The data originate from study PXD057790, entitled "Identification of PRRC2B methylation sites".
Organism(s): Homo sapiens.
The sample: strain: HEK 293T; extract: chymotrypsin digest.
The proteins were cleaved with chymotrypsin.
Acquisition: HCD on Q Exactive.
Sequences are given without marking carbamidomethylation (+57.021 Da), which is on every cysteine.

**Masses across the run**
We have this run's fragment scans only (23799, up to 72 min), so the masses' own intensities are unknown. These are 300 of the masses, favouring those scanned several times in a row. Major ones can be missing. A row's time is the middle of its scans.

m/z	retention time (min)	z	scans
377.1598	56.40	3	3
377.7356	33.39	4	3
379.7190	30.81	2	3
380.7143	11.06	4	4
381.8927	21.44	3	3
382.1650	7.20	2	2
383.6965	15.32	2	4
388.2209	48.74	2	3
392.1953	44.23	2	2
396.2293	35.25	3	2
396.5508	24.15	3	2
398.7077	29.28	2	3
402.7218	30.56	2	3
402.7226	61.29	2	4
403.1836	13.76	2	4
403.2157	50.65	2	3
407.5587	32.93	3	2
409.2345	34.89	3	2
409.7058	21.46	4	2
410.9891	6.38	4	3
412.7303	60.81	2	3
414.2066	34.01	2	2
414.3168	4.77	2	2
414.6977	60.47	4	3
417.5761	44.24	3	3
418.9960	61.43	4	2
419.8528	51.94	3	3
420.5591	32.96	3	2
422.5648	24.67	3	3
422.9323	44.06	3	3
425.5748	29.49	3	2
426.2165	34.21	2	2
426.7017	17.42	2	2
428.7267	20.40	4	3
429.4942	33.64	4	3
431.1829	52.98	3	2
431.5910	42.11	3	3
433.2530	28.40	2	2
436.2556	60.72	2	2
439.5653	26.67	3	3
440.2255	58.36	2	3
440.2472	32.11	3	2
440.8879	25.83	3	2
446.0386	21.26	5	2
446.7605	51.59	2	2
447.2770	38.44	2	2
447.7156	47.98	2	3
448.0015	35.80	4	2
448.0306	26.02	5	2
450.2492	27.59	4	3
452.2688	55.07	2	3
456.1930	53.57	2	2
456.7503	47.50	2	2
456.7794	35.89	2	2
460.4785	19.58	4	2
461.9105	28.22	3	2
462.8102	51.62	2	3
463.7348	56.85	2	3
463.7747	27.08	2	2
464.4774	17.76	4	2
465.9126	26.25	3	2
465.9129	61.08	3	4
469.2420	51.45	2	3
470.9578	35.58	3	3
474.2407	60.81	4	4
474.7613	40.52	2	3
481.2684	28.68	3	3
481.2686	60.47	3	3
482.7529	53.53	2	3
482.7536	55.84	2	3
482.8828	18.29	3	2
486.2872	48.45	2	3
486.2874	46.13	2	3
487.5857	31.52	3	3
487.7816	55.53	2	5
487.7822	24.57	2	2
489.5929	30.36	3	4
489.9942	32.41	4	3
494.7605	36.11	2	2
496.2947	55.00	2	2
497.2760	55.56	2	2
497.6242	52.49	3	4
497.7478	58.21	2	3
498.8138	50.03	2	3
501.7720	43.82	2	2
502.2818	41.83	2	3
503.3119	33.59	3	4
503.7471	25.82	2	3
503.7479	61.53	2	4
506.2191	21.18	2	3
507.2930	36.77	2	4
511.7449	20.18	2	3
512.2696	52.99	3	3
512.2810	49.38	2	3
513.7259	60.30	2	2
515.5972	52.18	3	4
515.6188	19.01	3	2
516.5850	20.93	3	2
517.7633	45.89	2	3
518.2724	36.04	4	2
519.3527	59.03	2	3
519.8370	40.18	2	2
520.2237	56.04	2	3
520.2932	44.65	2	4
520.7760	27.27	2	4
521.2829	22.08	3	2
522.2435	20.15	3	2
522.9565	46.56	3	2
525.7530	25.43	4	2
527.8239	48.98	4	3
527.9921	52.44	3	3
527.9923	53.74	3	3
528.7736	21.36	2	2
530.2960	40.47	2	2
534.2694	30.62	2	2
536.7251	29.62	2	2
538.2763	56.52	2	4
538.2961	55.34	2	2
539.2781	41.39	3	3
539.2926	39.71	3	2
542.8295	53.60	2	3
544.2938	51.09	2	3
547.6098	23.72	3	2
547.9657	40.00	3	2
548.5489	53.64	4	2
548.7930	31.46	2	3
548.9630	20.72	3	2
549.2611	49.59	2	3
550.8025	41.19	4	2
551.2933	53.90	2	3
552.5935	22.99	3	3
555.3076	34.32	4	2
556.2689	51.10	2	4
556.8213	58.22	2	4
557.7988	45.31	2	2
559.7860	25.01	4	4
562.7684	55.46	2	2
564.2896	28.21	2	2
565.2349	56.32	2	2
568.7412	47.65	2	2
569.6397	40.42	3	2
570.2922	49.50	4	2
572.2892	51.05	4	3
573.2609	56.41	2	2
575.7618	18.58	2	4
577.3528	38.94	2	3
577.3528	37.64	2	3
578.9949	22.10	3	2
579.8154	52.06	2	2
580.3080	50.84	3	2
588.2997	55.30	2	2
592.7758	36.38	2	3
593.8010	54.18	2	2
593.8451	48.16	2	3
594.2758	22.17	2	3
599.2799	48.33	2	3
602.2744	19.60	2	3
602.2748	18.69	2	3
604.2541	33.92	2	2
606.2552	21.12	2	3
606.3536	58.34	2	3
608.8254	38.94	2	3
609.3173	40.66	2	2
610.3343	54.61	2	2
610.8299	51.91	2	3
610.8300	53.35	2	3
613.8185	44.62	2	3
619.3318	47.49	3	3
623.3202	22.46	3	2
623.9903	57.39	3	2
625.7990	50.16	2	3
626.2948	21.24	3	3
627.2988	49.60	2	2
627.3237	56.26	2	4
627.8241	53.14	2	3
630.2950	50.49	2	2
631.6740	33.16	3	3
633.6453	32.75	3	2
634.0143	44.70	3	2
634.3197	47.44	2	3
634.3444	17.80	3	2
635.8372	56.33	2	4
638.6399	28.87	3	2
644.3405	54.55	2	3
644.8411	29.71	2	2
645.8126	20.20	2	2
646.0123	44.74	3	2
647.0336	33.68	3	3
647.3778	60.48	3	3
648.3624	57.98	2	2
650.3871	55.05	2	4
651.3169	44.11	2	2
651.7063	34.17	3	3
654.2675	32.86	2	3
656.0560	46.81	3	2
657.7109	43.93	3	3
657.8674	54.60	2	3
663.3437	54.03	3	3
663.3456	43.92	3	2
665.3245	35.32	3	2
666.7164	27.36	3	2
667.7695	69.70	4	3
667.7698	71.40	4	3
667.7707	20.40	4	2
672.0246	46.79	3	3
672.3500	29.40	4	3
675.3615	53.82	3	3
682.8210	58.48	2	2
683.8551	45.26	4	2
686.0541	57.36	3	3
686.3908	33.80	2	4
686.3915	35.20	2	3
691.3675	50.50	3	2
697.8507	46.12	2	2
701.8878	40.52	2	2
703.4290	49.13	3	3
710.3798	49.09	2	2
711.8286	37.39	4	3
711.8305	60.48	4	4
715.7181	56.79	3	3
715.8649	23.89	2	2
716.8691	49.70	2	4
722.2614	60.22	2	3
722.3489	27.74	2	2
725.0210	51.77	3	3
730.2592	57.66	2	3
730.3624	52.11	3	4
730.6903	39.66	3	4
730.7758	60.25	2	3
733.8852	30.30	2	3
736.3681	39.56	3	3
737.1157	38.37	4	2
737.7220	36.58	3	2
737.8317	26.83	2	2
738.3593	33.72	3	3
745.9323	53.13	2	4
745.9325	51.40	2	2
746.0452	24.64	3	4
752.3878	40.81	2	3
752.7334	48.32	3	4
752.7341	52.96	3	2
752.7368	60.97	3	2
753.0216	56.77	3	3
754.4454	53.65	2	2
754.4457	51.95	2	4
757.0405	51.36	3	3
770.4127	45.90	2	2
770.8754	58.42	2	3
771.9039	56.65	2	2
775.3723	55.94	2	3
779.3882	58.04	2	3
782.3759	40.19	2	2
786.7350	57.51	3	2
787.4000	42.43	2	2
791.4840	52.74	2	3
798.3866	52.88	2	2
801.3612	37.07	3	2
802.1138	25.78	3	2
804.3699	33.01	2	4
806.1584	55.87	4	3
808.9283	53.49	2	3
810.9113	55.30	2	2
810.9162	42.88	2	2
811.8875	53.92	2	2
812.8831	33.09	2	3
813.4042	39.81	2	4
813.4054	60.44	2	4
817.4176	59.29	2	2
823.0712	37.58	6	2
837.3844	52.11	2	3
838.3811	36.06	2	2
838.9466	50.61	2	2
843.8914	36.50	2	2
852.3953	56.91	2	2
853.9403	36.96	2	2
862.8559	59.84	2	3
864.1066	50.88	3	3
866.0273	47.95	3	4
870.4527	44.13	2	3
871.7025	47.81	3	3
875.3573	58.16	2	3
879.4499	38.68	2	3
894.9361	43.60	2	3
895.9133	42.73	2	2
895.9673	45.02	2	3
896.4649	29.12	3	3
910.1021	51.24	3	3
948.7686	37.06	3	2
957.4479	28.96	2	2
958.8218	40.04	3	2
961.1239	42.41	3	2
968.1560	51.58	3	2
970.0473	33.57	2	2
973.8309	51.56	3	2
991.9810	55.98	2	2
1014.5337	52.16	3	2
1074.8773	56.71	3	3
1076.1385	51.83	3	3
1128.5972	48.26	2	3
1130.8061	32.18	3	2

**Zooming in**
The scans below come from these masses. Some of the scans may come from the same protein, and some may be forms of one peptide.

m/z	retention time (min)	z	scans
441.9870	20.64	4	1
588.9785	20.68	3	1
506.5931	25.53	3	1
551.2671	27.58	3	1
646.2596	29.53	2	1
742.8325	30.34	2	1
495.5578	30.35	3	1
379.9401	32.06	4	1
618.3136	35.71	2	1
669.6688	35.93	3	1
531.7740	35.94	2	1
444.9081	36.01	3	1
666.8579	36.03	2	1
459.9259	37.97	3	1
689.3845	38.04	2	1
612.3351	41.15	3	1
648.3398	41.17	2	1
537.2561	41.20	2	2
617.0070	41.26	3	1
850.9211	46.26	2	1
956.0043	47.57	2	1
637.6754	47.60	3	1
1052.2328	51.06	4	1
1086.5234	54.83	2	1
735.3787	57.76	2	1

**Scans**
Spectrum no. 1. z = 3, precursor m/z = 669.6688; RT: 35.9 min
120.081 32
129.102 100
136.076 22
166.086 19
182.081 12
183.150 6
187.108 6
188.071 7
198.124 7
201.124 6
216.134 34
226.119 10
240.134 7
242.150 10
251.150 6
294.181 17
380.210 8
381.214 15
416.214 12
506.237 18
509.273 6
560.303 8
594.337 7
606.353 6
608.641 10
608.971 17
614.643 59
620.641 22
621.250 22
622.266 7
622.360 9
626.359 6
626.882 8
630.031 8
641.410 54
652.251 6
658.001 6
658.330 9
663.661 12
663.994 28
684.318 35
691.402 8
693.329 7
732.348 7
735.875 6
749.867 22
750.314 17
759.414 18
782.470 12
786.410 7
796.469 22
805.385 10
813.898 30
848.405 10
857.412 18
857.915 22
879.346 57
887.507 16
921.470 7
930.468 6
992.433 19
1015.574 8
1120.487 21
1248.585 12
First choice: RSFDDEEIQKHLQSKF
Estimated confidence: confident
From: A-kinase anchor protein 8 (AKAP8, O43823)
Annotation: 879.346 b(7); 684.318 b(11)-H2O^2+; 216.134 int SK; 120.081 immonium F; 813.898 b(13)^2+; 663.994 prec-NH3^3+; 857.915 b(14)^2+ iso1; 749.867 b(12)^2+; 1120.487 b(9); 166.086 y(1); 992.433 b(8); 857.412 b(14)^2+; 506.237 b(4); 759.414 y(6); 750.314 b(6); 294.181 y(2); 887.507 y(7); 381.214 y(3); 663.661 prec-H2O^3+; 1248.585 b(10); 242.150 int IQ; 805.385 b(13)-NH3^2+; 848.405 b(14)-H2O^2+; 622.360 y(5); 1015.574 y(8); 380.210 y(6)^2+; 693.329 b(11)^2+; 198.124 int SK-H2O; 921.470 b(15)^2+; 251.150 int HL; 509.273 y(4)

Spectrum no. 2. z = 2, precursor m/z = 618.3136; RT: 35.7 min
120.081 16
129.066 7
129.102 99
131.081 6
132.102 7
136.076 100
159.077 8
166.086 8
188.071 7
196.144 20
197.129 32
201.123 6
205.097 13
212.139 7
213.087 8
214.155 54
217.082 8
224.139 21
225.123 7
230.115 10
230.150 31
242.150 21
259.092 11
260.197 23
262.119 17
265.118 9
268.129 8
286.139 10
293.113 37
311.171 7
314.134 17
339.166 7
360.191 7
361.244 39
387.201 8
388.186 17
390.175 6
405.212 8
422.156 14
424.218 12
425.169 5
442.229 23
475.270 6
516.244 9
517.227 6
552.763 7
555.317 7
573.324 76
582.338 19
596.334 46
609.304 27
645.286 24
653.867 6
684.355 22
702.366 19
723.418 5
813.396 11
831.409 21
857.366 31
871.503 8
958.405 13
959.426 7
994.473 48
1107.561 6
First choice: QLYEEPDTKL
Estimated confidence: confident
From: A-kinase anchor protein 8 (AKAP8, O43823)
Annotation: 136.076 immonium Y; 573.324 y(5); 214.155 a(2); 994.473 y(8); 361.244 y(3); 293.113 int YE; 230.150 int TK; 857.366 b(7)-H2O; 609.304 prec-H2O^2+; 645.286 b(5)-H2O; 442.229 int PDTK; 260.197 y(2); 684.355 y(6)-H2O; 831.409 y(7); 224.139 b(2)-H2O; 242.150 b(2); 702.366 y(6); 388.186 b(3)-NH3; 314.134 int PDT; 422.156 int YEE; 813.396 y(7)-H2O; 259.092 int EE; 516.244 b(4)-H2O; 265.118 int YE-CO; 387.201 b(3)-H2O; 213.087 int PD; 217.082 int DT; 405.212 b(3); 225.123 b(2)-NH3; 212.139 int TK-H2O; 555.317 y(5)-H2O; 552.763 b(9)^2+; 132.102 y(1); 1107.561 y(9); 517.227 b(4)-NH3

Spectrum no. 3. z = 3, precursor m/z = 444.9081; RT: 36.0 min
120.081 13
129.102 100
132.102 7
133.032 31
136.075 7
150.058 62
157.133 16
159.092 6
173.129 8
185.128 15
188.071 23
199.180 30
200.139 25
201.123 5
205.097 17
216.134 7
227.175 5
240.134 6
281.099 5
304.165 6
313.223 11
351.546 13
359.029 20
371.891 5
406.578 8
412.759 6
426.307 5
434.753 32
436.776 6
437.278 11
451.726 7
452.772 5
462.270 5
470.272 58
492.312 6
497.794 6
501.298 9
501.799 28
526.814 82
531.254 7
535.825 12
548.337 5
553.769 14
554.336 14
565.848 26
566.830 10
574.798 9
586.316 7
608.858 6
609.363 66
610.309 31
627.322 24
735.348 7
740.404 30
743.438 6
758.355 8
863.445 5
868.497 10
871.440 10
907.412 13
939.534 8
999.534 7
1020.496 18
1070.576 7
First choice: IAKINQRLDMM
Estimated confidence: confident
From: A-kinase anchor protein 8 (AKAP8, O43823)
Annotation: 526.814 b(9)^2+; 150.058 y(1); 1020.496 y(8); 157.133 a(2); 185.128 b(2); 907.412 y(7); 313.223 b(3); 574.798 y(9)^2+; 412.759 b(7)^2+; 281.099 y(2); 426.307 b(4)

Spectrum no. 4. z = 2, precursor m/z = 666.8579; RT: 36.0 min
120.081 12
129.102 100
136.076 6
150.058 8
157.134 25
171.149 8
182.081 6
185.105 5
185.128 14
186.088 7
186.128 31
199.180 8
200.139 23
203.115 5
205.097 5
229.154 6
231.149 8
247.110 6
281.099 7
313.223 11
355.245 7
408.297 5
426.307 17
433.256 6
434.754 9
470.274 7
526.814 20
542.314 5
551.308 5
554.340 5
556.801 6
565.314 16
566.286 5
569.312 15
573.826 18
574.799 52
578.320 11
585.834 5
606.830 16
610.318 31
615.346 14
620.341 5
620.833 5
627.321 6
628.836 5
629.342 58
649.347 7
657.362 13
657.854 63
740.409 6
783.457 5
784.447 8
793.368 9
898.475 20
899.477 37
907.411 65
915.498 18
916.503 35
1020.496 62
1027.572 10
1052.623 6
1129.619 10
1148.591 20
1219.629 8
The same neutral mass as scan 3, at another charge and at about the same time. Shared peaks include scan 3's b(3), b(4), b(9)^2+, y(1), y(2), y(7), y(8) and y(9)^2+.
First choice: IAKINQRLDMM
Estimated confidence: confident
From: A-kinase anchor protein 8 (AKAP8, O43823)
Annotation: 907.411 y(7); 657.854 prec-H2O^2+; 1020.496 y(8); 574.799 y(9)^2+; 610.318 y(10)^2+; 157.134 a(2); 200.139 int AK; 1148.591 y(9); 526.814 b(9)^2+; 426.307 b(4); 185.128 b(2); 313.223 b(3); 793.368 y(6); 1219.629 y(10); 150.058 y(1); 281.099 y(2); 1052.623 b(9); 408.297 b(4)-H2O; 566.286 y(9)-NH3^2+

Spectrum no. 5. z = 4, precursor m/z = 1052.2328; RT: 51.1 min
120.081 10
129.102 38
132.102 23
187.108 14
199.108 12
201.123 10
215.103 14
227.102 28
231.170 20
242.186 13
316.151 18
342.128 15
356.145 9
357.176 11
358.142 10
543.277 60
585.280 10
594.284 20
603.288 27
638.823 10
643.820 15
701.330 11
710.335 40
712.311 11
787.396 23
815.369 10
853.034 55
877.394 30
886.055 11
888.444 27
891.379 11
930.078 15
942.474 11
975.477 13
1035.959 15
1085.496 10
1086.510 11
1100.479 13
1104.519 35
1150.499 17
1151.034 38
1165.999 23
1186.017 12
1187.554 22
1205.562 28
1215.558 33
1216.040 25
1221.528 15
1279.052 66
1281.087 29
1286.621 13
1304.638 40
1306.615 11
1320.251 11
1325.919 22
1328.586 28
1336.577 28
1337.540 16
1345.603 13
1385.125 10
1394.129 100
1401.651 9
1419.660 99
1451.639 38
First choice: LKGEDPFTSETVDPEMEGDDNLGGEDKKETPEEVAADVL
Estimated confidence: fairly confident
From: A-kinase anchor protein 8 (AKAP8, O43823)
Annotation: 1394.129 y(26)^2+; 1419.660 b(13); 543.277 b(5); 1304.638 b(12); 710.335 b(13)^2+; 1151.034 y(22)^2+; 1451.639 y(27)^2+; 1104.519 b(10); 1215.558 y(23)^2+; 1281.087 y(24)^2+; 227.102 int PE; 1205.562 b(11); 888.444 b(8); 603.288 b(11)^2+; 132.102 y(1); 787.396 b(7); 1187.554 b(11)-H2O; 1325.919 b(37)^3+; 231.170 y(2); 594.284 b(11)-H2O^2+; 316.151 int TVD; 643.820 b(12)-H2O^2+; 342.128 int EDP; 215.103 int VD; 187.108 int VD-CO; 975.477 b(9); 242.186 b(2); 1345.603 y(25)^2+; 1286.621 b(12)-H2O; 199.108 int TP; 357.176 int LGGE; 942.474 y(9); 1086.510 b(10)-H2O; 701.330 b(13)-H2O^2+; 201.123 int TV; 358.142 int PEM; 120.081 immonium F; 1385.125 y(26)-H2O^2+; 356.145 int PEE; 1401.651 b(13)-H2O

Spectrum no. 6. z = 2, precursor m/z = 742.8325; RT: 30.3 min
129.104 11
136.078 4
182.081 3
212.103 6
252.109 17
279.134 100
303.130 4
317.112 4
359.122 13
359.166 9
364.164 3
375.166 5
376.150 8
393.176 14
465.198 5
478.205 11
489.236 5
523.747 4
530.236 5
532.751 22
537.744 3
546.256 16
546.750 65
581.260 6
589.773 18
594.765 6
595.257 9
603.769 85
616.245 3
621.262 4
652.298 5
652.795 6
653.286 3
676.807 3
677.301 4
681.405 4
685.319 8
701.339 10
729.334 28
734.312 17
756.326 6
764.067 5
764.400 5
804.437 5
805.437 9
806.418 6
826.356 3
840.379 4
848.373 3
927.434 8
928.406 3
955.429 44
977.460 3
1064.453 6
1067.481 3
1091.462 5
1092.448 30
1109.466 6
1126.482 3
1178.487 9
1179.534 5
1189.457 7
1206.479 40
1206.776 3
First choice: DSRPCLPEHNPY
Estimated confidence: confident
From: A-kinase anchor protein 8 (AKAP8, O43823)
Annotation: 279.134 y(2); 603.769 b(10)^2+; 546.750 b(9)^2+; 955.429 b(8); 729.334 b(6); 734.312 prec-NH3^2+; 252.109 int HN; 393.176 y(3); 478.205 int PEHN; 701.339 a(6); 359.166 b(3); 595.257 b(10)-NH3^2+; 927.434 a(8); 376.150 y(3)-NH3; 685.319 y(11)^2+; 756.326 y(6); 594.765 b(10)-H2O^2+; 652.795 b(11)^2+ iso1; 212.103 int NP; 1109.466 y(9)-NH3; 652.298 b(11)^2+; 530.236 y(4); 375.166 y(3)-H2O; 136.078 immonium Y; 182.081 y(1); 537.744 b(9)-H2O^2+; 616.245 b(5); 364.164 int PEH; 676.807 y(11)-NH3^2+

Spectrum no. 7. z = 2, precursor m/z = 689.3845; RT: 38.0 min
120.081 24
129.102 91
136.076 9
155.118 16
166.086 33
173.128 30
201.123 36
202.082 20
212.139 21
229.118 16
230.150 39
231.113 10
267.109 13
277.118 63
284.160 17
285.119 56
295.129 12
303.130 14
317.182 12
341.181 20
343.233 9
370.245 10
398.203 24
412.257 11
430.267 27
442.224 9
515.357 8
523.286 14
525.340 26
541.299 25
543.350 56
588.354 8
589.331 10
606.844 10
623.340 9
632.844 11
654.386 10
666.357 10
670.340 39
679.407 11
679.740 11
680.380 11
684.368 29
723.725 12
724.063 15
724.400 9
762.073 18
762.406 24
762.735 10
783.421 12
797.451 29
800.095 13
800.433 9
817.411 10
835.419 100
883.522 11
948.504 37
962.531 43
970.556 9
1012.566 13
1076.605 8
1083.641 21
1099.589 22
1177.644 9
First choice: ISTKLPDKTVEF
Estimated confidence: confident
From: A-kinase anchor protein 8 (AKAP8, O43823)
Annotation: 835.419 y(7); 277.118 y(2)-H2O; 543.350 b(5); 230.150 int TK; 670.340 int PDKTVE; 948.504 y(8); 201.123 b(2); 166.086 y(1); 173.128 a(2); 430.267 b(4); 525.340 b(5)-H2O; 541.299 int PDKTV; 120.081 immonium F; 1083.641 b(10); 212.139 int TK-H2O; 341.181 int PDK; 284.160 b(3)-H2O; 229.118 int VE; 295.129 y(2); 317.182 int STK; 883.522 b(8); 680.380 prec-H2O^2+; 412.257 b(4)-H2O; 632.844 y(11)^2+; 817.411 y(7)-H2O; 606.844 b(11)^2+; 589.331 y(10)^2+; 623.340 y(5); 1177.644 y(10); 343.233 int TKL; 1076.605 y(9); 515.357 a(5)

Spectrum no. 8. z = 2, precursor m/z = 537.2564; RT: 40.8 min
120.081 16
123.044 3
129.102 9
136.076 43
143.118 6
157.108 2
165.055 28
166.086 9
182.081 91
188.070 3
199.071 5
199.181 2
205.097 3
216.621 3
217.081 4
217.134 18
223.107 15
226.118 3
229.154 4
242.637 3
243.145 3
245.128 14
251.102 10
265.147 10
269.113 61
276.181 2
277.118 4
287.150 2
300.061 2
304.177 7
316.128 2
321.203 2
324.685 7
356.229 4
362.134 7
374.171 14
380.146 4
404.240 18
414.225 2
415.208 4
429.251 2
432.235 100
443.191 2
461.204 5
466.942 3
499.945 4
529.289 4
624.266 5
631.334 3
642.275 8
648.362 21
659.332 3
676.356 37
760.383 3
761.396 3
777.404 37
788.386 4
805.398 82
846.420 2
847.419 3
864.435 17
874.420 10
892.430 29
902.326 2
First choice: RFQPFESY
Estimated confidence: confident
From: A-kinase anchor protein 8 (AKAP8, O43823)
Annotation: 432.235 b(3); 182.081 y(1); 805.398 b(6); 269.113 y(2); 136.076 immonium Y; 777.404 a(6); 676.356 b(5); 892.430 b(7); 648.362 a(5); 404.240 a(3); 217.134 int PF-CO; 864.435 a(7); 120.081 immonium F; 245.128 int PF; 374.171 int PFE; 265.147 b(4)^2+; 874.420 b(7)-H2O; 251.102 y(2)-H2O; 642.275 y(5); 304.177 b(2); 461.204 int PFES; 199.071 int ES-H2O; 624.266 y(5)-H2O; 217.081 int ES; 380.146 y(3)-H2O; 415.208 b(3)-NH3; 277.118 int FE; 529.289 b(4); 659.332 b(5)-NH3; 226.118 int QP; 414.225 b(3)-H2O; 276.181 a(2); 287.150 b(2)-NH3

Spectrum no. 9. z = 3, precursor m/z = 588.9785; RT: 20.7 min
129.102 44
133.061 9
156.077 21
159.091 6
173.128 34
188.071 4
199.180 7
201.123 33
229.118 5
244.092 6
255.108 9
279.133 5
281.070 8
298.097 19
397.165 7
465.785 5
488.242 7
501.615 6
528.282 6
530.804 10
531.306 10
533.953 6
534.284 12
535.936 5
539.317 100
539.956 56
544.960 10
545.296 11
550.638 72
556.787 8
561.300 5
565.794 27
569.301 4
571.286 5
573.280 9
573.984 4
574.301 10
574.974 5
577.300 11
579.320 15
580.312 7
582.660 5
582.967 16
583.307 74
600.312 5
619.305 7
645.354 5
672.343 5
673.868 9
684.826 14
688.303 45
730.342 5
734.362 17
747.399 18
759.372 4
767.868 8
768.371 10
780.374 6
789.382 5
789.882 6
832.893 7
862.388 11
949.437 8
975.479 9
First choice: DRFGPDGTGRKRKQF
Estimated confidence: fairly confident
From: A-kinase anchor protein 8 (AKAP8, O43823)
Annotation: 539.317 y(9)^2+; 583.307 prec-NH3^3+; 550.638 y(14)^3+; 688.303 b(6); 747.399 y(13)^2+; 582.967 prec-H2O^3+; 531.306 y(9)-NH3^2+ iso1; 530.804 y(9)-NH3^2+; 673.868 y(12)^2+; 255.108 b(2)-NH3; 573.280 b(5); 672.343 b(12)^2+; 645.354 y(11)^2+

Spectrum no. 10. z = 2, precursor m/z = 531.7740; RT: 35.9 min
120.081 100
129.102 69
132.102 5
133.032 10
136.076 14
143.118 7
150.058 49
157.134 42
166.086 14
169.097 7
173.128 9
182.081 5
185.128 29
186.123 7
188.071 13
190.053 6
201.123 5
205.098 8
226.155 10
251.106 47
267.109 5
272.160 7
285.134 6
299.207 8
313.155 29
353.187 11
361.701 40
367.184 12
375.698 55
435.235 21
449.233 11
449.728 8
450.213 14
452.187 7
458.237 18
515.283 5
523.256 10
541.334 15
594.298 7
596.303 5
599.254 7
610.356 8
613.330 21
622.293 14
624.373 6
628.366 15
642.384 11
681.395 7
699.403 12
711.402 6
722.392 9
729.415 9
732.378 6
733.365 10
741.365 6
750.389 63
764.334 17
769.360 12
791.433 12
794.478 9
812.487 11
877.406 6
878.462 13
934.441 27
First choice: KGIGQEHFF
Estimated confidence: confident
From: A-kinase anchor protein 8 (AKAP8, O43823)
Annotation: 120.081 immonium F; 750.389 b(7); 375.698 b(7)^2+; 313.155 y(2); 934.441 y(8); 613.330 b(6); 764.334 y(6); 450.213 y(3); 166.086 y(1); 367.184 b(7)-NH3^2+; 449.233 b(8)^2+; 523.256 prec-NH3^2+; 733.365 b(7)-NH3; 722.392 a(7); 299.207 b(3); 452.187 int GQEH; 169.097 b(2)-NH3; 186.123 b(2); 732.378 b(7)-H2O; 596.303 b(6)-NH3

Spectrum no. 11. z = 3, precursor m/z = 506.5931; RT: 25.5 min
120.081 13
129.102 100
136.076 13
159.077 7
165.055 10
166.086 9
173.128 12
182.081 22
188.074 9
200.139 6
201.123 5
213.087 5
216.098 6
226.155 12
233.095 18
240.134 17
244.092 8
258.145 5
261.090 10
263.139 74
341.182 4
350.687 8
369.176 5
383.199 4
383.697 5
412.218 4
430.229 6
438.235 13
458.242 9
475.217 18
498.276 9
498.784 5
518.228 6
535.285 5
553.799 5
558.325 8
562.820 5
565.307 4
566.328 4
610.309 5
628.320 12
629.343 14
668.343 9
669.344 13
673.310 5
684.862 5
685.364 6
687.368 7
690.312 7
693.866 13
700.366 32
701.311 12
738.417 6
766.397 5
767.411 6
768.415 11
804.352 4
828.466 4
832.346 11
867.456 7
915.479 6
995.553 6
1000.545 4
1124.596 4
First choice: MEKETAKPKPDPF
Estimated confidence: confident
From: A-kinase anchor protein 8 (AKAP8, O43823)
Annotation: 263.139 y(2); 700.366 y(6); 233.095 a(2); 475.217 y(4); 629.343 y(11)^2+; 438.235 int PKPD; 120.081 immonium F; 693.866 y(12)^2+; 628.320 b(11)^2+; 261.090 b(2); 166.086 y(1); 350.687 y(6)^2+; 690.312 b(6); 430.229 int KETA; 518.228 b(4); 685.364 y(12)-H2O^2+ iso1; 684.862 y(12)-H2O^2+; 535.285 int PKPDP; 828.466 y(7); 341.182 int KPD; 1000.545 y(9)

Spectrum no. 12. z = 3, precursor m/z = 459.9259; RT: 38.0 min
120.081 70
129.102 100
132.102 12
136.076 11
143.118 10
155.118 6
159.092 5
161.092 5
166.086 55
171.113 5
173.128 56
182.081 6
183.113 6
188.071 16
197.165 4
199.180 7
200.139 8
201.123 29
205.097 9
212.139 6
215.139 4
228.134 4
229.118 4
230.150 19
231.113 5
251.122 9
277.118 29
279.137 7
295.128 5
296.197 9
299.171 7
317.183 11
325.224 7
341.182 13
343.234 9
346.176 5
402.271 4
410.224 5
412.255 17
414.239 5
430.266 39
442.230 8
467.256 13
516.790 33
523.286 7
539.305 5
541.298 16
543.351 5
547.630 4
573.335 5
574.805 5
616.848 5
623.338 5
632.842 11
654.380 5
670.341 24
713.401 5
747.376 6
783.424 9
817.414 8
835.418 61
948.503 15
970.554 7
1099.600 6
Same neutral mass as scan 7, in a different charge state and at about the same time. Shared peaks include scan 7's b(4), b(5), y(1), y(2), y(5), y(7), y(8) and y(11)^2+.
First choice: ISTKLPDKTVEF
Estimated confidence: confident
From: A-kinase anchor protein 8 (AKAP8, O43823)
Annotation: 120.081 immonium F; 835.418 y(7); 173.128 a(2); 166.086 y(1); 430.266 b(4); 277.118 y(2)-H2O; 201.123 b(2); 670.341 int PDKTVE; 230.150 int TK; 412.255 b(4)-H2O; 541.298 int PDKTV; 948.503 y(8); 341.182 int PDK; 317.183 int STK; 632.842 y(11)^2+; 343.234 int TKL; 442.230 int PDKT; 817.414 y(7)-H2O; 299.171 int STK-H2O; 325.224 int TKL-H2O; 212.139 int TK-H2O; 183.113 b(2)-H2O; 623.338 y(5); 295.128 y(2); 543.351 b(5); 229.118 int VE; 402.271 a(4)

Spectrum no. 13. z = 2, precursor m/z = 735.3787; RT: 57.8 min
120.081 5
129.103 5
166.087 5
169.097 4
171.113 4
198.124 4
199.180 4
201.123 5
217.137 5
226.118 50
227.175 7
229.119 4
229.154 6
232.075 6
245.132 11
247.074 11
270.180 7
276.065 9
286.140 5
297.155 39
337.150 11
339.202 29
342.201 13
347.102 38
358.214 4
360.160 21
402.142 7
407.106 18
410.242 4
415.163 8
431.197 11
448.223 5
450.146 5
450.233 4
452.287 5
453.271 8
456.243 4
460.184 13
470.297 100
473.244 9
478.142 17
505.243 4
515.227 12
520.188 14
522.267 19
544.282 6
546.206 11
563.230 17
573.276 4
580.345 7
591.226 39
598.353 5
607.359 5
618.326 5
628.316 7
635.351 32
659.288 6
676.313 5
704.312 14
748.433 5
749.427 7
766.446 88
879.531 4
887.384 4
First choice: ACDMLIPAQPQLL
Estimated confidence: confident
From: A-kinase anchor protein 8 (AKAP8, O43823)
Annotation: 470.297 y(4); 766.446 y(7); 591.226 b(5); 297.155 int PAQ; 347.102 b(3); 635.351 int PAQPQL; 339.202 int PQL; 360.160 int DML; 522.267 int PAQPQ; 407.106 int CDM; 478.142 b(4); 563.230 a(5); 704.312 b(6); 520.188 int CDML; 473.244 int DMLI; 453.271 y(4)-NH3; 227.175 y(2)-H2O; 232.075 b(2); 598.353 y(5); 676.313 a(6); 452.287 y(4)-H2O; 450.146 a(4); 358.214 int MLI; 879.531 y(8); 410.242 int IPAQ

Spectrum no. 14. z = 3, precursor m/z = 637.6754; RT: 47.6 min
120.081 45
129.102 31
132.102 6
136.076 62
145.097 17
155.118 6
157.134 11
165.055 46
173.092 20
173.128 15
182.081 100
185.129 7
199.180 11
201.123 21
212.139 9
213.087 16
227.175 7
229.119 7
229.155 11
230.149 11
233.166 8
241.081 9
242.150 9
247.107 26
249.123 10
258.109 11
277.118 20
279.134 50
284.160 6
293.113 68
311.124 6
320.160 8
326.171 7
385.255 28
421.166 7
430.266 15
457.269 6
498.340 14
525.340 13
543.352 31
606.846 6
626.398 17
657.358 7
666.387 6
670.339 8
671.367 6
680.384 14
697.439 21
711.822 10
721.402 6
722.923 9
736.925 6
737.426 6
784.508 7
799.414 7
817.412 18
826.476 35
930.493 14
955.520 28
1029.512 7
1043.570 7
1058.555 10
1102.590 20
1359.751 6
Relative to scan 12, the neutral mass is about 533.25 Da heavier. Shared peaks include that scan's b(2), b(4) and b(5).
First choice: ISTKLPDKTVEFLQEY
Estimated confidence: confident
From: A-kinase anchor protein 8 (AKAP8, O43823)
Annotation: 182.081 y(1); 293.113 y(2)-H2O; 136.076 immonium Y; 120.081 immonium F; 543.352 b(5); 201.123 b(2); 430.266 b(4); 173.128 a(2); 680.384 b(12)^2+; 525.340 b(5)-H2O; 670.339 int PDKTVE; 326.171 int LPD; 737.426 b(7)-H2O; 284.160 b(3)-H2O; 736.925 b(13)^2+; 606.846 b(11)^2+; 1359.751 b(12); 311.124 y(2)

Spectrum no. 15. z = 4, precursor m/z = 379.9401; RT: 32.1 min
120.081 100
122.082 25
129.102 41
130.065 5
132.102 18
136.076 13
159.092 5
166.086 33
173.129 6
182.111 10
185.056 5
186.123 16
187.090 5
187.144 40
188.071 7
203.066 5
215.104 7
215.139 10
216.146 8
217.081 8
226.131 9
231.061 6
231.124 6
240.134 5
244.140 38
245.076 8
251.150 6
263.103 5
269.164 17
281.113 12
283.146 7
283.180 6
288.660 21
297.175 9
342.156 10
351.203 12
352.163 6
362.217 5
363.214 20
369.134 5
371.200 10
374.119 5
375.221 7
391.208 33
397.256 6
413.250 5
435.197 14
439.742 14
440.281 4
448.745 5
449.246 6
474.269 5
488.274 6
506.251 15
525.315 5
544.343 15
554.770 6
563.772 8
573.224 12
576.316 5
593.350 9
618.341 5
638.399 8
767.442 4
Against scan 1, this peptide measures about 490.25 Da lighter. Moved by the same mass: scan 1's y(5) to 132.102 (y(1) here), y(6) to 269.164 (y(2) here), y(7) to 397.256 (y(3) here), y(8) to 525.315 (y(4) here).
First choice: RSFDDEEIQKHL
Estimated confidence: confident
From: A-kinase anchor protein 8 (AKAP8, O43823)
Annotation: 120.081 immonium F; 244.140 b(2); 391.208 b(3); 363.214 a(3); 132.102 y(1); 269.164 y(2); 506.251 prec^3+; 439.742 y(7)-H2O^2+; 226.131 b(2)-H2O; 245.076 int DE; 216.146 a(2); 638.399 y(5); 217.081 int DE-CO; 563.772 y(9)^2+; 375.221 y(6)-H2O^2+; 397.256 y(3); 449.246 y(7)^2+ iso1; 231.061 int DD; 251.150 y(2)-H2O; 554.770 y(9)-H2O^2+; 448.745 y(7)^2+; 525.315 y(4); 263.103 int FD; 203.066 int DD-CO; 374.119 int DEE; 767.442 y(6)

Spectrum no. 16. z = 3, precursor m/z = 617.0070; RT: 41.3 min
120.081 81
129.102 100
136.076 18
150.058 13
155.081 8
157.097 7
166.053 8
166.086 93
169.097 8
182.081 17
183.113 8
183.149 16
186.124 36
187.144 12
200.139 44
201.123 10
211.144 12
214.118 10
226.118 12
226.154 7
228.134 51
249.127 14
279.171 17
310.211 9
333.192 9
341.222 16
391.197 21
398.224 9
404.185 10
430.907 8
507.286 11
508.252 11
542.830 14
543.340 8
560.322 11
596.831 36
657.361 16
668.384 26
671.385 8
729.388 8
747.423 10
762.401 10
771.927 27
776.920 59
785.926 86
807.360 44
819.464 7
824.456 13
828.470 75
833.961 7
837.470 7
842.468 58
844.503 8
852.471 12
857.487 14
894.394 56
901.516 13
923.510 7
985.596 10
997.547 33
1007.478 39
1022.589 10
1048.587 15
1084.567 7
First choice: VGGR(+14.02)GLGGPSPSRPPPSLF
Estimated confidence: doubtful
From: A-kinase anchor protein 8 (AKAP8, O43823), if the peptide is right
Annotation: 129.102 a(2); 166.086 y(1); 785.926 b(17)^2+; 120.081 immonium F; 776.920 b(17)-H2O^2+; 842.468 b(18)^2+; 228.134 int GLG; 596.831 b(13)^2+; 186.124 a(3); 997.547 y(9); 668.384 b(8); 279.171 y(2); 657.361 y(6); 852.471 b(10); 214.118 b(3); 747.423 b(9)-H2O; 201.123 int SL; 155.081 int GP; 183.113 int SL-H2O; 833.961 b(18)-NH3^2+; 157.097 b(2)

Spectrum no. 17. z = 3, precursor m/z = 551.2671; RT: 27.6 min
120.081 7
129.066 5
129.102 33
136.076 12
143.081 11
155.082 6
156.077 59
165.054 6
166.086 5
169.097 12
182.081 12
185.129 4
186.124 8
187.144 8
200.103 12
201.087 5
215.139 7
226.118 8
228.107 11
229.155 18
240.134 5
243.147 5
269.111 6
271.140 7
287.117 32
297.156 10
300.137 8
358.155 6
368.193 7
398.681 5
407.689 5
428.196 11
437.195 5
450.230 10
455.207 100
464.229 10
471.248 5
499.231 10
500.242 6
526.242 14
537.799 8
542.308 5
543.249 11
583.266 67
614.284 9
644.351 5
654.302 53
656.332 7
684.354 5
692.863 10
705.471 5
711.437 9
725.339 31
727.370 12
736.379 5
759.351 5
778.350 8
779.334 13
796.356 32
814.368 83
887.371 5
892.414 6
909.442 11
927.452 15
First choice: EAAKANDGGLAAGAPAMH
Estimated confidence: confident
From: A-kinase anchor protein 8 (AKAP8, O43823)
Annotation: 455.207 y(4); 814.368 b(9); 583.266 y(6); 156.077 y(1); 654.302 y(7); 287.117 y(2); 796.356 b(9)-H2O; 725.339 y(8); 927.452 b(10); 526.242 y(5); 169.097 int AP; 200.103 int AAG; 909.442 b(10)-H2O; 143.081 int AA; 228.107 y(4)^2+; 464.229 b(10)^2+; 297.156 int AGAP; 300.137 int PAM; 226.118 int GAP; 271.140 int AAGA; 358.155 y(3); 201.087 b(2); 407.689 b(9)^2+; 240.134 int APA; 398.681 b(9)-H2O^2+; 437.195 y(4)-H2O; 129.066 int AG; 185.129 int LA

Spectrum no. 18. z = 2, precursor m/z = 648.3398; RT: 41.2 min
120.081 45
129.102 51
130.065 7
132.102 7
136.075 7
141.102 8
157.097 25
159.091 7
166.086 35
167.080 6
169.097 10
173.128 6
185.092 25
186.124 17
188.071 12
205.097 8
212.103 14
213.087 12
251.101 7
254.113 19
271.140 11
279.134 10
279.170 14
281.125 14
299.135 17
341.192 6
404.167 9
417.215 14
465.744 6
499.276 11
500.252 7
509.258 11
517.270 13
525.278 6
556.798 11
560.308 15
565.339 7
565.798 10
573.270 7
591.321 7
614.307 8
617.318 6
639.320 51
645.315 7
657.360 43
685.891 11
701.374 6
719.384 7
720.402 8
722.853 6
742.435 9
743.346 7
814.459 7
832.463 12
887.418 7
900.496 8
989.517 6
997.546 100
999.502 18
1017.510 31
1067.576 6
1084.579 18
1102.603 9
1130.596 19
First choice: GGPSPSRPPPSLF
Estimated confidence: confident
From: A-kinase anchor protein 8 (AKAP8, O43823)
Annotation: 997.546 y(9); 639.320 b(7); 120.081 immonium F; 657.360 y(6); 166.086 y(1); 1017.510 b(11); 157.097 int PS-CO; 185.092 int PS; 1130.596 b(12); 1084.579 y(10); 999.502 b(11)-H2O; 299.135 b(4); 560.308 y(5); 279.170 y(2); 281.125 b(4)-H2O; 212.103 b(3); 417.215 b(9)^2+; 271.140 a(4); 509.258 b(11)^2+; 556.798 b(12)-H2O^2+; 499.276 y(9)^2+; 565.798 b(12)^2+; 1102.603 a(12); 900.496 y(8); 591.321 y(11)^2+; 500.252 b(11)-H2O^2+; 167.080 int PS-H2O; 341.192 int PSR; 989.517 a(11); 465.744 b(10)^2+; 525.278 int PSPSR

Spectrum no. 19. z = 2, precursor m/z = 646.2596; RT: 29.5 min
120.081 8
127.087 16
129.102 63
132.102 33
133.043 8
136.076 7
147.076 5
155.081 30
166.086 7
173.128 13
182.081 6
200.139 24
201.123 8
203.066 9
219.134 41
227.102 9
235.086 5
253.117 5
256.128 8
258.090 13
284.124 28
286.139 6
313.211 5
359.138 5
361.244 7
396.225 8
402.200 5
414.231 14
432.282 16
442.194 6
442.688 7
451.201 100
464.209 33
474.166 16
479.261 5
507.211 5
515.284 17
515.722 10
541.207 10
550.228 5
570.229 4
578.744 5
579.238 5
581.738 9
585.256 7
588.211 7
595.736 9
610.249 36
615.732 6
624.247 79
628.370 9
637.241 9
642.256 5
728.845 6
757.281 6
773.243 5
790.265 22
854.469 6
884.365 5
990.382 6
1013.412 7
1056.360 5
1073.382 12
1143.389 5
First choice: GPEPCTDNSDSL
Estimated confidence: confident
From: A-kinase anchor protein 8 (AKAP8, O43823)
Annotation: 624.247 b(6)-H2O; 219.134 y(2); 132.102 y(1); 155.081 b(2); 284.124 b(3); 127.087 a(2); 474.166 int PCTD; 1073.382 b(10); 541.207 b(5); 201.123 y(2)-H2O; 133.043 immonium C(cam); 256.128 a(3); 588.211 int PCTDN; 757.281 b(7); 990.382 y(9)-H2O; 642.256 b(6); 359.138 int PCT; 1056.360 b(10)-NH3; 1143.389 b(11)-NH3

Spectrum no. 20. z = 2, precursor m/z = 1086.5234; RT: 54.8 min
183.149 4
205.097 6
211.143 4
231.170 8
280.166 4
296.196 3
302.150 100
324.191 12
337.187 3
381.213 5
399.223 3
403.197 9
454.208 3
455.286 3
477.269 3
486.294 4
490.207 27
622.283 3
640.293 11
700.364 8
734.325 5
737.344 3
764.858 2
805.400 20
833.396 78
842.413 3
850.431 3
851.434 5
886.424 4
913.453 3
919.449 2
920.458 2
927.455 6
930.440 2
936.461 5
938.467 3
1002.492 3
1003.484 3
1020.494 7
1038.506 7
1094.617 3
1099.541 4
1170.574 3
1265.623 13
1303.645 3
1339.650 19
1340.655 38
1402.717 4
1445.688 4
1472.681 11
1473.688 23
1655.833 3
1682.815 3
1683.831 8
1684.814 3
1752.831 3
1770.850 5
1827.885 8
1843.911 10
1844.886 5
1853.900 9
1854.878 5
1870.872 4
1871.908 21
First choice: MRSDPFVPPAASSEPLSTPW
Estimated confidence: confident
From: A-kinase anchor protein 8 (AKAP8, O43823)
Annotation: 302.150 y(2); 833.396 b(7); 490.207 b(4); 805.400 a(7); 1339.650 y(13); 1472.681 b(14); 403.197 y(3); 700.364 y(6); 205.097 y(1); 734.325 b(6); 211.143 int PL; 183.149 int PL-CO; 399.223 int PLST; 337.187 int PPAA; 1752.831 b(17)-NH3; 1682.815 b(16); 930.440 b(8)

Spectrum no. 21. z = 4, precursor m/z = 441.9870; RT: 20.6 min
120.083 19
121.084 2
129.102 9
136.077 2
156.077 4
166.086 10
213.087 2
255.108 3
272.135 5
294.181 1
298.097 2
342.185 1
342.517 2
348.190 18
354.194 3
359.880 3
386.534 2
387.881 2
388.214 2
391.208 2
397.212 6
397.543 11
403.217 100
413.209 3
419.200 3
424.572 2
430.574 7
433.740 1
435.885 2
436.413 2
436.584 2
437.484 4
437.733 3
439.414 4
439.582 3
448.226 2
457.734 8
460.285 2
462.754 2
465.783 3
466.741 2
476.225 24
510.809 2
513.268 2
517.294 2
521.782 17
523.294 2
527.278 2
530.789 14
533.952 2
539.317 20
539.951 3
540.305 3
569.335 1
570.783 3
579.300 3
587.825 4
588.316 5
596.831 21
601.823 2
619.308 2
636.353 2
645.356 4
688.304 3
Same neutral mass as scan 9, at another charge and at about the same time. The peaks in common include scan 9's b(6), y(9)^2+ and y(11)^2+.
First choice: DRFGPDGTGRKRKQF
Estimated confidence: confident
From: A-kinase anchor protein 8 (AKAP8, O43823)
Annotation: 476.225 b(4); 596.831 y(10)^2+; 539.317 y(9)^2+; 120.083 immonium F; 166.086 y(1); 430.574 y(11)^3+; 272.135 b(2); 588.316 y(10)-NH3^2+; 645.356 y(11)^2+; 587.825 y(10)-H2O^2+; 437.484 prec-H2O^4+; 437.733 prec-NH3^4+; 255.108 b(2)-NH3; 359.880 y(9)^3+; 419.200 b(3); 688.304 b(6); 510.809 y(8)^2+; 533.952 b(14)^3+; 448.226 a(4); 121.084 immonium F iso1; 391.208 a(3); 636.353 y(11)-H2O^2+; 460.285 y(7)^2+

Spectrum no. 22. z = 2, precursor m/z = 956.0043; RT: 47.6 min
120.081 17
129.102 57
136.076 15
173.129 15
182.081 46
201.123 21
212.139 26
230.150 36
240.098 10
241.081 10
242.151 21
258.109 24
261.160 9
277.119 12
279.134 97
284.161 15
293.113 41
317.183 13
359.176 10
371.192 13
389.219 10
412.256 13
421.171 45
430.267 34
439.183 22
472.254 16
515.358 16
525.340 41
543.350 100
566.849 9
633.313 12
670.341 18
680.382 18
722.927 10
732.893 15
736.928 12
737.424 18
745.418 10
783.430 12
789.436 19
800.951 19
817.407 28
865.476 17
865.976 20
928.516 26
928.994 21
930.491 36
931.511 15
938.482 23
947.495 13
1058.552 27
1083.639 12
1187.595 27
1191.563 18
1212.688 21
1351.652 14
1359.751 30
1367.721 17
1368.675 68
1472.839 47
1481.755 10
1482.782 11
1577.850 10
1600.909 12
The same neutral mass as scan 14, in a different charge state and at about the same time. The peaks in common include that scan's b(2), b(4), b(5), b(12), b(12)^2+, b(13)^2+ and y(1).
First choice: ISTKLPDKTVEFLQEY
Estimated confidence: fairly confident
From: A-kinase anchor protein 8 (AKAP8, O43823)
Annotation: 543.350 b(5); 1368.675 y(11); 1472.839 b(13); 182.081 y(1); 421.171 y(3)-H2O; 293.113 y(2)-H2O; 525.340 b(5)-H2O; 230.150 int TK; 430.267 b(4); 1359.751 b(12); 212.139 int TK-H2O; 258.109 int QE; 439.183 y(3); 1212.688 b(11); 201.123 b(2); 242.151 int LQ; 865.976 b(15)^2+ iso1; 800.951 b(14)^2+; 670.341 int PDKTVE; 680.382 b(12)^2+; 737.424 b(7)-H2O; 120.081 immonium F; 865.476 b(15)^2+; 515.358 a(5); 173.129 a(2); 136.076 immonium Y; 284.161 b(3)-H2O; 1351.652 y(11)-NH3; 371.192 int LQE; 412.256 b(4)-H2O; 317.183 int STK; 947.495 prec-NH3^2+; 1083.639 b(10); 736.928 b(13)^2+; 277.119 int EF; 1600.909 b(14); 1481.755 y(12); 389.219 int FLQ; 240.098 int QE-H2O; 261.160 int FL

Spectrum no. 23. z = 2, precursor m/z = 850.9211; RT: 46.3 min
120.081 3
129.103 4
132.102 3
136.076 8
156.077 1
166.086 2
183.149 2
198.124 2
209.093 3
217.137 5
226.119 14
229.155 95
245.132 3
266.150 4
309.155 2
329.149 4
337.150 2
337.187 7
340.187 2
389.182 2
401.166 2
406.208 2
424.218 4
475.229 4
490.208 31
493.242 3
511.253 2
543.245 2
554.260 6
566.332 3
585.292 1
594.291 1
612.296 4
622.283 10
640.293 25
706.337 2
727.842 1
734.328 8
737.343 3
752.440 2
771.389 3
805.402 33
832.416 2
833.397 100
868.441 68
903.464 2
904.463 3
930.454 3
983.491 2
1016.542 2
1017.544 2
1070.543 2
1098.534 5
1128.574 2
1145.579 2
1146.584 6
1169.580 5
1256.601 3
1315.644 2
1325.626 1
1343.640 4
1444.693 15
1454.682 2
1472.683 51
Against scan 20, the neutral mass is about 471.20 Da lighter. Shared peaks include scan 20's b(4), b(6), b(7), b(8) and b(14). Moved by the same mass: scan 20's y(6) to 229.155 (y(2) here), y(13) to 868.441 (y(9) here).
First choice: MRSDPFVPPAASSEPL
Estimated confidence: confident
From: A-kinase anchor protein 8 (AKAP8, O43823)
Annotation: 833.397 b(7); 229.155 y(2); 868.441 y(9); 1472.683 b(14); 805.402 a(7); 490.208 b(4); 1444.693 a(14); 734.328 b(6); 337.187 int PPAA; 1169.580 b(11); 1098.534 b(10); 424.218 int PPAAS; 266.150 int PPA; 1343.640 b(13); 132.102 y(1); 120.081 immonium F; 1256.601 b(12); 771.389 y(8); 930.454 b(8); 511.253 int PPAASS; 1070.543 a(10); 1315.644 a(13); 1454.682 b(14)-H2O; 340.187 y(3)-H2O; 543.245 int PAASSE; 401.166 int SSEP; 706.337 a(6); 585.292 b(11)^2+; 727.842 b(14)-H2O^2+; 1325.626 b(13)-H2O

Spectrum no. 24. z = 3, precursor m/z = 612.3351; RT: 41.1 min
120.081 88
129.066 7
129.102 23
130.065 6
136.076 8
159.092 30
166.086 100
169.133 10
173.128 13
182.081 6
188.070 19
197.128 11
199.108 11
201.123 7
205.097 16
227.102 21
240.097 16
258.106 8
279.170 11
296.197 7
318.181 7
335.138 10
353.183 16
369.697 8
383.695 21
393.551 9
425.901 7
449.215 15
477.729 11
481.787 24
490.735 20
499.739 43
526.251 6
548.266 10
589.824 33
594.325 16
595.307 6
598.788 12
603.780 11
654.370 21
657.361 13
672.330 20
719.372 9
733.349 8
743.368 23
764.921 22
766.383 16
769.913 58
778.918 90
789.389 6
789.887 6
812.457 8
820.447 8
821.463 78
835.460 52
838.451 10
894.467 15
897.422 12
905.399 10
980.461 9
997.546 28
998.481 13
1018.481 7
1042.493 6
Relative to scan 18, the neutral mass is about 539.32 Da heavier. Shared peaks include scan 18's y(1), y(2), y(6) and y(9). Moved by the same mass, divided by the ion's charge: scan 18's b(4) to 838.451 (b(10) here), b(11)^2+ to 778.918 (b(17)^2+ here), b(12)^2+ to 835.460 (b(18)^2+ here).
First choice: VGGRGLGGPSPSRPPPSLF
Estimated confidence: fairly confident
From: A-kinase anchor protein 8 (AKAP8, O43823)
Annotation: 166.086 y(1); 778.918 b(17)^2+; 120.081 immonium F; 769.913 b(17)-H2O^2+; 835.460 b(18)^2+; 589.824 b(13)^2+; 997.546 y(9); 129.102 a(2); 654.370 b(8); 657.361 y(6); 173.128 int SL-CO; 279.170 y(2); 838.451 b(10); 820.447 b(10)-H2O; 201.123 int SL

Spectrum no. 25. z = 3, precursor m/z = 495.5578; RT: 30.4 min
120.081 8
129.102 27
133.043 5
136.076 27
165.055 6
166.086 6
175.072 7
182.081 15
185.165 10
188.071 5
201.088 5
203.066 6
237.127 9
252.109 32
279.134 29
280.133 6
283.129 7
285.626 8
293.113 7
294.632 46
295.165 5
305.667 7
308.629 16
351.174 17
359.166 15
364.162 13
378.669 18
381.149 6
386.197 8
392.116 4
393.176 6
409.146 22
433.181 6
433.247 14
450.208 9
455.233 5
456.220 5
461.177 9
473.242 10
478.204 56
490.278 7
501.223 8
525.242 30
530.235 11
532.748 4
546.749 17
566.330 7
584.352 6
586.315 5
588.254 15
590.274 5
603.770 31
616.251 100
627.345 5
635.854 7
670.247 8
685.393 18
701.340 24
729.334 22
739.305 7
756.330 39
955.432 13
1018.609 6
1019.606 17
The same neutral mass as scan 6, at another charge and at about the same time. The peaks in common include scan 6's b(8), b(9)^2+, b(10)^2+, y(1), y(2), y(3), y(4) and y(6).
First choice: DSRPCLPEHNPY
Estimated confidence: confident
From: A-kinase anchor protein 8 (AKAP8, O43823)
Annotation: 616.251 b(5); 478.204 int PEHN; 756.330 y(6); 252.109 int HN; 603.770 b(10)^2+; 279.134 y(2); 136.076 immonium Y; 701.340 a(6); 729.334 b(6); 378.669 y(6)^2+; 546.749 b(9)^2+; 308.629 b(5)^2+; 588.254 a(5); 182.081 y(1); 359.166 b(3); 955.432 b(8); 364.162 int PEH; 530.235 y(4); 501.223 int SRPC; 175.072 a(2); 739.305 y(6)-NH3; 393.176 y(3); 203.066 b(2); 381.149 int EHN; 456.220 b(4); 133.043 immonium C(cam)

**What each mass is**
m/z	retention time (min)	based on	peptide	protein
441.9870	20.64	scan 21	DRFGPDGTGRKRKQF	AKAP8
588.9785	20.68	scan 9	DRFGPDGTGRKRKQF	AKAP8
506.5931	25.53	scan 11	MEKETAKPKPDPF	AKAP8
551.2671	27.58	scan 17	EAAKANDGGLAAGAPAMH	AKAP8
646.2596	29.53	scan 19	GPEPCTDNSDSL	AKAP8
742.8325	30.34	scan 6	DSRPCLPEHNPY	AKAP8
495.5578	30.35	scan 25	DSRPCLPEHNPY	AKAP8
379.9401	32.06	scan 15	RSFDDEEIQKHL	AKAP8
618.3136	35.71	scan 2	QLYEEPDTKL	AKAP8
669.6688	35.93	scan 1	RSFDDEEIQKHLQSKF	AKAP8
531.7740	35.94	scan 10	KGIGQEHFF	AKAP8
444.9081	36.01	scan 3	IAKINQRLDMM	AKAP8
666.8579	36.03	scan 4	IAKINQRLDMM	AKAP8
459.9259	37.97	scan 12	ISTKLPDKTVEF	AKAP8
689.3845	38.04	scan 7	ISTKLPDKTVEF	AKAP8
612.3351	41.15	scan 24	VGGRGLGGPSPSRPPPSLF	AKAP8
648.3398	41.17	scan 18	GGPSPSRPPPSLF	AKAP8
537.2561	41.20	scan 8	RFQPFESY	AKAP8
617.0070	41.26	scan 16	VGGR(+14.02)GLGGPSPSRPPPSLF (only a guess)	AKAP8, if the peptide is right
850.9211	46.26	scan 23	MRSDPFVPPAASSEPL	AKAP8
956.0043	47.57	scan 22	ISTKLPDKTVEFLQEY	AKAP8
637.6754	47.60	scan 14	ISTKLPDKTVEFLQEY	AKAP8
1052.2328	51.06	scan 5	LKGEDPFTSETVDPEMEGDDNLGGEDKKETPEEVAADVL	AKAP8
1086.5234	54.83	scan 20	MRSDPFVPPAASSEPLSTPW	AKAP8
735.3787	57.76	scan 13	ACDMLIPAQPQLL	AKAP8

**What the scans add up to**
- Scans 1, 2, 3, 4, 5, 6, 7, 8, 9, 10, 11, 12, 13, 14, 15, 17, 18, 19, 20, 21, 22, 23, 24 and 25: 19 peptides of A-kinase anchor protein 8 (AKAP8, O43823). These scans cover residues 59-76, 81-103, 127-146, 205-224, 230-248, 294-318, 398-413, 421-436, 452-473, 483-495 and 540-578 of its 692 residues. Scan 16 may belong here too.